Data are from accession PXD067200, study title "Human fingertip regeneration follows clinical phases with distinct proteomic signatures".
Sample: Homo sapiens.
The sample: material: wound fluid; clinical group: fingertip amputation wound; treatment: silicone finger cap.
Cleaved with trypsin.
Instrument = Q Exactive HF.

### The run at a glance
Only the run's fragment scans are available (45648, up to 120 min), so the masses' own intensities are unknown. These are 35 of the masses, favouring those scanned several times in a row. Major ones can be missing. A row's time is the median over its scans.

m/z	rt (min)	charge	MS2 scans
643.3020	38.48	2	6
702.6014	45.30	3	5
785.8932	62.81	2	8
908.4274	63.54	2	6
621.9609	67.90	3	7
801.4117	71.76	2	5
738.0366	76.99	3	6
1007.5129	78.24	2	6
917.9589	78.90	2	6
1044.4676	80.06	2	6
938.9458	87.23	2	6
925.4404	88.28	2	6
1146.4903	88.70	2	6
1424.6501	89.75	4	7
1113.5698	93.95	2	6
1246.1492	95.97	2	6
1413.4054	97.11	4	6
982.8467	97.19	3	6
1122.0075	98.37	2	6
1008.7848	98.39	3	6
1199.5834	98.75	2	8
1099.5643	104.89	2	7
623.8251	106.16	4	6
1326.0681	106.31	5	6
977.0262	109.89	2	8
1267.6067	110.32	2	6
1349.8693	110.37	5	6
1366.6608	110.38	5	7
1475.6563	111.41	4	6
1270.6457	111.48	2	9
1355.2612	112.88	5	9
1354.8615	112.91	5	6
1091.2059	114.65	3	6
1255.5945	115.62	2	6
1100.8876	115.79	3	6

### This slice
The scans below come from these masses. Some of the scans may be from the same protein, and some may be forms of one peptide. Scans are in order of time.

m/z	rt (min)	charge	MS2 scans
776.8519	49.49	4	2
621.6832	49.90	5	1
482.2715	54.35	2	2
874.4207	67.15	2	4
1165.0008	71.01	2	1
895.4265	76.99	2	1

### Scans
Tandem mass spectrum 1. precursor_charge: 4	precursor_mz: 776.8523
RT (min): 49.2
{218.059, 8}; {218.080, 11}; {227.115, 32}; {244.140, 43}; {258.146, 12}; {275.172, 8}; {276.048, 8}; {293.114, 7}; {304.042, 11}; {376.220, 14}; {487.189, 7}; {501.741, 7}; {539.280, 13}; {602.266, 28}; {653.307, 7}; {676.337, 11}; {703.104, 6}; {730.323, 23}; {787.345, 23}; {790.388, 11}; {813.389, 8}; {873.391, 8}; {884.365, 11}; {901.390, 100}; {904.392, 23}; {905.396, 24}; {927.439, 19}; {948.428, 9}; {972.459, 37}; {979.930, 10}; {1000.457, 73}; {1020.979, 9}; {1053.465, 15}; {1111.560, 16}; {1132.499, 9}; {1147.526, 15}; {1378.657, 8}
Interpretation: [Carbamyl]-SRWQEGNVFSC[Carbamidomethyl]SVM[Oxidation]HEALHNHYTQK
Assignment confidence: likely, 65%
From: Immunoglobulin heavy constant gamma 4 (IGHG4, P01861), if the peptide is right
Matched peaks:
| m/z | ion |
|---|---|
| 258.146 | y2-NH3+ |
| 275.172 | y2+ |
| 376.220 | y3+ |
| 539.280 | y4+ |
| 676.337 | y5+ |
| 730.323 | b5+ |
| 787.345 | b6+ |
| 790.388 | y6+ |
| 873.391 | a7+ |
| 884.365 | b7-NH3+ |
| 901.390 | b7+ |
| 927.439 | y7+ |
| 972.459 | a8+ |
| 1000.457 | b8+ |
| 1111.560 | y9+ |
| 1147.526 | b9+ |

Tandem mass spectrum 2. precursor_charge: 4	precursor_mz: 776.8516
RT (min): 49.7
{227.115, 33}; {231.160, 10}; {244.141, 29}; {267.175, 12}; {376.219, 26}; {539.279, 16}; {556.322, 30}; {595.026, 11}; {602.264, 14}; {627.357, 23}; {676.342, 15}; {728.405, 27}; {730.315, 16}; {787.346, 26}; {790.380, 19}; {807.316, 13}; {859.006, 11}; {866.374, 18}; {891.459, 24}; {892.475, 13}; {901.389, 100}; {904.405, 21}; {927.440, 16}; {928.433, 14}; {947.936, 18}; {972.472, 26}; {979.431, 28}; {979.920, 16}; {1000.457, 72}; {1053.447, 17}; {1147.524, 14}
Interpretation: [Carbamyl]-SRWQEGNVFSC[Carbamidomethyl]SVM[Oxidation]HEALHNHYTQK
Assignment confidence: unlikely, 30%
From: Immunoglobulin heavy constant gamma 4 (IGHG4, P01861), if the peptide is right
Matched peaks:
| m/z | ion |
|---|---|
| 376.219 | y3+ |
| 539.279 | y4+ |
| 676.342 | y5+ |
| 730.315 | b5+ |
| 787.346 | b6+ |
| 790.380 | y6+ |
| 901.389 | b7+ |
| 927.440 | y7+ |
| 979.431 | y16++ |
| 1000.457 | b8+ |
| 1147.524 | b9+ |

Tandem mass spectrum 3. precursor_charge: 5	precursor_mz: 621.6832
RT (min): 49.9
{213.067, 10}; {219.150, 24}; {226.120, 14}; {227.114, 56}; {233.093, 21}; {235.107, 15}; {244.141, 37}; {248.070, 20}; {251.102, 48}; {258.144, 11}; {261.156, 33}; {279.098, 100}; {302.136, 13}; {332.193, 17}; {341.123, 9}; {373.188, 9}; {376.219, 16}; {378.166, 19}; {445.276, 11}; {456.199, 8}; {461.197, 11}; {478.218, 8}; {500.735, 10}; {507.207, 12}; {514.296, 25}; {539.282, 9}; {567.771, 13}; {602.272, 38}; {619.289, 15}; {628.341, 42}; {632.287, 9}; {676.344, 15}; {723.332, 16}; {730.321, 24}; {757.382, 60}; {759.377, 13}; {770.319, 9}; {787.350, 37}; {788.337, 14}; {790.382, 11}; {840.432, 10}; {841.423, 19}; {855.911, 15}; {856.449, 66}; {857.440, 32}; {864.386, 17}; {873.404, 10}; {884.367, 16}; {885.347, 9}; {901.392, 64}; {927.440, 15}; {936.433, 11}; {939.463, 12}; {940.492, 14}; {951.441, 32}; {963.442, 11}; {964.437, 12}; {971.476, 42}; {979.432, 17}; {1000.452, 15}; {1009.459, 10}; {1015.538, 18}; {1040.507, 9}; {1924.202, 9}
Interpretation: [Carbamyl]-SRWQEGNVFSC[Carbamidomethyl]SVM[Oxidation]HEALHNHYTQK
Assignment confidence: possible, 55%
From: Immunoglobulin heavy constant gamma 4 (IGHG4, P01861), if the peptide is right
Matched peaks:
| m/z | ion |
|---|---|
| 226.120 | y5+++ |
| 258.144 | y2-NH3+ |
| 376.219 | y3+ |
| 456.199 | b3-NH3+ |
| 500.735 | b8++ |
| 539.282 | y4+ |
| 676.344 | y5+ |
| 730.321 | b5+ |
| 770.319 | b6-NH3+ |
| 787.350 | b6+ |
| 790.382 | y6+ |
| 855.911 | y14++ |
| 884.367 | b7-NH3+ |
| 901.392 | b7+ |
| 927.440 | y7+ |
| 979.432 | y16++ |
| 1000.452 | b8+ |
| 1040.507 | y8+ |

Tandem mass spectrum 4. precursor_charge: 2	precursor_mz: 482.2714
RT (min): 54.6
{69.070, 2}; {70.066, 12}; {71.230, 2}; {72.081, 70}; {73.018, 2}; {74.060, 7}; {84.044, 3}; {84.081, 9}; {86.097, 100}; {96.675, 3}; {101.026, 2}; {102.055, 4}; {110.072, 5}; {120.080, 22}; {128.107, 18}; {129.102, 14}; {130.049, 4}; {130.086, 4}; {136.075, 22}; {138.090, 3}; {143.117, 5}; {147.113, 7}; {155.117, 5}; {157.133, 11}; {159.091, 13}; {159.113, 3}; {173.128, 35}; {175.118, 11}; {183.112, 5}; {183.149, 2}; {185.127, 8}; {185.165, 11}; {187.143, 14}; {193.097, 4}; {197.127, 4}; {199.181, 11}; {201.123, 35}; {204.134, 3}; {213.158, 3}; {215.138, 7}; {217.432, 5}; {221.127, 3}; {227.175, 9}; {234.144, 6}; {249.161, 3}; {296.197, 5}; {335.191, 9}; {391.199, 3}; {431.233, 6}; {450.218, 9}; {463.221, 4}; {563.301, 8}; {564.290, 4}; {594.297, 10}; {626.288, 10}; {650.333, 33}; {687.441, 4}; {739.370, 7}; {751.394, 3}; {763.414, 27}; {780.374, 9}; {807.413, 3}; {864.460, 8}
Interpretation: unknown

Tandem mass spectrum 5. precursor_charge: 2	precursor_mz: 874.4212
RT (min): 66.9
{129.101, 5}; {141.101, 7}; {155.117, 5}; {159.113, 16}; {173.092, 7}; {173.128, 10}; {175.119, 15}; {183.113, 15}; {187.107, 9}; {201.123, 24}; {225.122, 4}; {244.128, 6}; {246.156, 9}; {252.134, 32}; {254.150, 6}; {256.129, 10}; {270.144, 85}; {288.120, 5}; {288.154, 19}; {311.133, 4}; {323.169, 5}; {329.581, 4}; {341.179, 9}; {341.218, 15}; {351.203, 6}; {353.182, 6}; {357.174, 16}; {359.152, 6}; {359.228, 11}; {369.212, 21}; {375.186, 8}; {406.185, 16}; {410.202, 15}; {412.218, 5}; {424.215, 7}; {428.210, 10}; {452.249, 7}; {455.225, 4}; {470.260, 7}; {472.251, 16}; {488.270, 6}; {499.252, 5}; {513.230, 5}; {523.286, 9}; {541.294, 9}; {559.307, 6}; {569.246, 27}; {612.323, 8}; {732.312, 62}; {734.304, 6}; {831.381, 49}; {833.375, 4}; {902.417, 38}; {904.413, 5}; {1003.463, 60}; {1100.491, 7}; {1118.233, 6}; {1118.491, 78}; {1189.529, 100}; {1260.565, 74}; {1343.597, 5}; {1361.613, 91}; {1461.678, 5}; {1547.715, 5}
Interpretation: LSSVTAADTAVYYC[Carbamidomethyl]AR
Assignment confidence: confident, 99%
From: Immunoglobulin heavy variable 4-39 (IGHV4-39, P01824) (or a close relative)
Matched peaks:
| m/z | ion |
|---|---|
| 159.113 | SV-CO internal |
| 173.092 | TA internal |
| 173.128 | a2+ |
| 175.119 | y1+ |
| 183.113 | b2-H2O+ |
| 187.107 | SV internal |
| 201.123 | b2+ |
| 244.128 | TAA internal |
| 246.156 | y2+ |
| 270.144 | b3-H2O+ |
| 288.120 | ADT internal |
| 288.154 | b3+ |
| 369.212 | b4-H2O+ |
| 375.186 | SSVT internal |
| 406.185 | y3+ |
| 470.260 | b5-H2O+ |
| 488.270 | b5+ |
| 541.294 | b6-H2O+ |
| 559.307 | b6+ |
| 569.246 | y4+ |
| 732.312 | y5+ |
| 831.381 | y6+ |
| 902.417 | y7+ |
| 1003.463 | y8+ |
| 1100.491 | y9-H2O+ |
| 1118.491 | y9+ |
| 1189.529 | y10+ |
| 1260.565 | y11+ |
| 1343.597 | y12-H2O+ |
| 1361.613 | y12+ |
| 1547.715 | y14+ |

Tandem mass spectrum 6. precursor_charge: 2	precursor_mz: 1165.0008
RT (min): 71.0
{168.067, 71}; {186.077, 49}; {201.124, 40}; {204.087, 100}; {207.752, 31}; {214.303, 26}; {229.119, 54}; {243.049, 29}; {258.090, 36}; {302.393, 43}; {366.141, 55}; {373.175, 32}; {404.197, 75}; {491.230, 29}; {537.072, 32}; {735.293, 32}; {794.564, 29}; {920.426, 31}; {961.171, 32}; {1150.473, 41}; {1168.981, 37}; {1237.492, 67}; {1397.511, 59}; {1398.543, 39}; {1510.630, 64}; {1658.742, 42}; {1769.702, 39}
Interpretation: EVVTDQFLC[Carbamidomethyl]SGTQEDESPC[Carbamidomethyl]K
Assignment confidence: probable, 90%
From: Complement C2 (C2, P06681)
Matched peaks:
| m/z | ion |
|---|---|
| 201.124 | a2+ |
| 229.119 | b2+ |
| 404.197 | y3+ |
| 491.230 | y4+ |
| 735.293 | y6+ |
| 1150.473 | y10+ |
| 1237.492 | y11+ |
| 1397.511 | y12+ |
| 1510.630 | y13+ |

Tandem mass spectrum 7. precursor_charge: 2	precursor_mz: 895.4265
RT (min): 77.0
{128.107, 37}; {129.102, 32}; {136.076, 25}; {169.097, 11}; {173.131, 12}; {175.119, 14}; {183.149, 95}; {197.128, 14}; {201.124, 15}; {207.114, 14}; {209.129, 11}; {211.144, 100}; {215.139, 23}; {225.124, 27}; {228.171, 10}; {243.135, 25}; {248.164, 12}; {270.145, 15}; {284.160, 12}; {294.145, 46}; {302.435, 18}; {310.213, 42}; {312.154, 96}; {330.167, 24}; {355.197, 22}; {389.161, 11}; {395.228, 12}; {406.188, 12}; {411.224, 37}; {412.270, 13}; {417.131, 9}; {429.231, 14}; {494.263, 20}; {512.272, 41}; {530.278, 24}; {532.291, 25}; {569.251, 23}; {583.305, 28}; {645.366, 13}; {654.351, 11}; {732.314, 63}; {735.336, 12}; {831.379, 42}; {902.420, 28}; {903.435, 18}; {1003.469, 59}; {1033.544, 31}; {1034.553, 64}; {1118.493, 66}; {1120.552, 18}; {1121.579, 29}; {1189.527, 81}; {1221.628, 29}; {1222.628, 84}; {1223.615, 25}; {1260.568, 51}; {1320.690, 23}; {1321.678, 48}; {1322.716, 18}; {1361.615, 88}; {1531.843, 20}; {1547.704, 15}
Against scan 5, the neutral mass is about 42.01 Da heavier. The peaks in common include that scan's y6+, y7+, y8+, y9+, y10+, y11+, y12+ and y14+. Shifted by that mass: that scan's b2+ to 243.135, b3+ to 330.167, b5+ to 530.278.
Interpretation: [Acetyl]-LSSVTAADTAVYYC[Carbamidomethyl]AR
Assignment confidence: probable, 85%
From: Immunoglobulin heavy variable 4-39 (IGHV4-39, P01824) (or a close relative)
Matched peaks:
| m/z | ion |
|---|---|
| 128.107 | a1+ |
| 136.076 | immonium Y |
| 173.131 | VT-CO internal |
| 175.119 | y1+ |
| 201.124 | VT internal |
| 215.139 | a2+ |
| 225.124 | b2-H2O+ |
| 243.135 | b2+ |
| 312.154 | b3-H2O+ |
| 330.167 | b3+ |
| 389.161 | y3-NH3+ |
| 406.188 | y3+ |
| 411.224 | b4-H2O+ |
| 429.231 | b4+ |
| 512.272 | b5-H2O+ |
| 530.278 | b5+ |
| 569.251 | y4+ |
| 583.305 | b6-H2O+ |
| 654.351 | b7-H2O+ |
| 732.314 | y5+ |
| 831.379 | y6+ |
| 902.420 | y7+ |
| 1003.469 | y8+ |
| 1118.493 | y9+ |
| 1189.527 | y10+ |
| 1260.568 | y11+ |
| 1361.615 | y12+ |
| 1547.704 | y14+ |

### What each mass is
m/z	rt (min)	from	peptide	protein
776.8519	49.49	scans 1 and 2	[Carbamyl]-SRWQEGNVFSC[Carbamidomethyl]SVM[Oxidation]HEALHNHYTQK (uncertain)	IGHG4, if the peptide is right
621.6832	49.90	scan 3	[Carbamyl]-SRWQEGNVFSC[Carbamidomethyl]SVM[Oxidation]HEALHNHYTQK (uncertain)	IGHG4, if the peptide is right
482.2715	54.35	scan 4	no label	-
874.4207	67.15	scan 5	LSSVTAADTAVYYC[Carbamidomethyl]AR	IGHV4-39 (or a close relative)
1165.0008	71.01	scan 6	EVVTDQFLC[Carbamidomethyl]SGTQEDESPC[Carbamidomethyl]K	C2
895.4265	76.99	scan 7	[Acetyl]-LSSVTAADTAVYYC[Carbamidomethyl]AR	IGHV4-39 (or a close relative)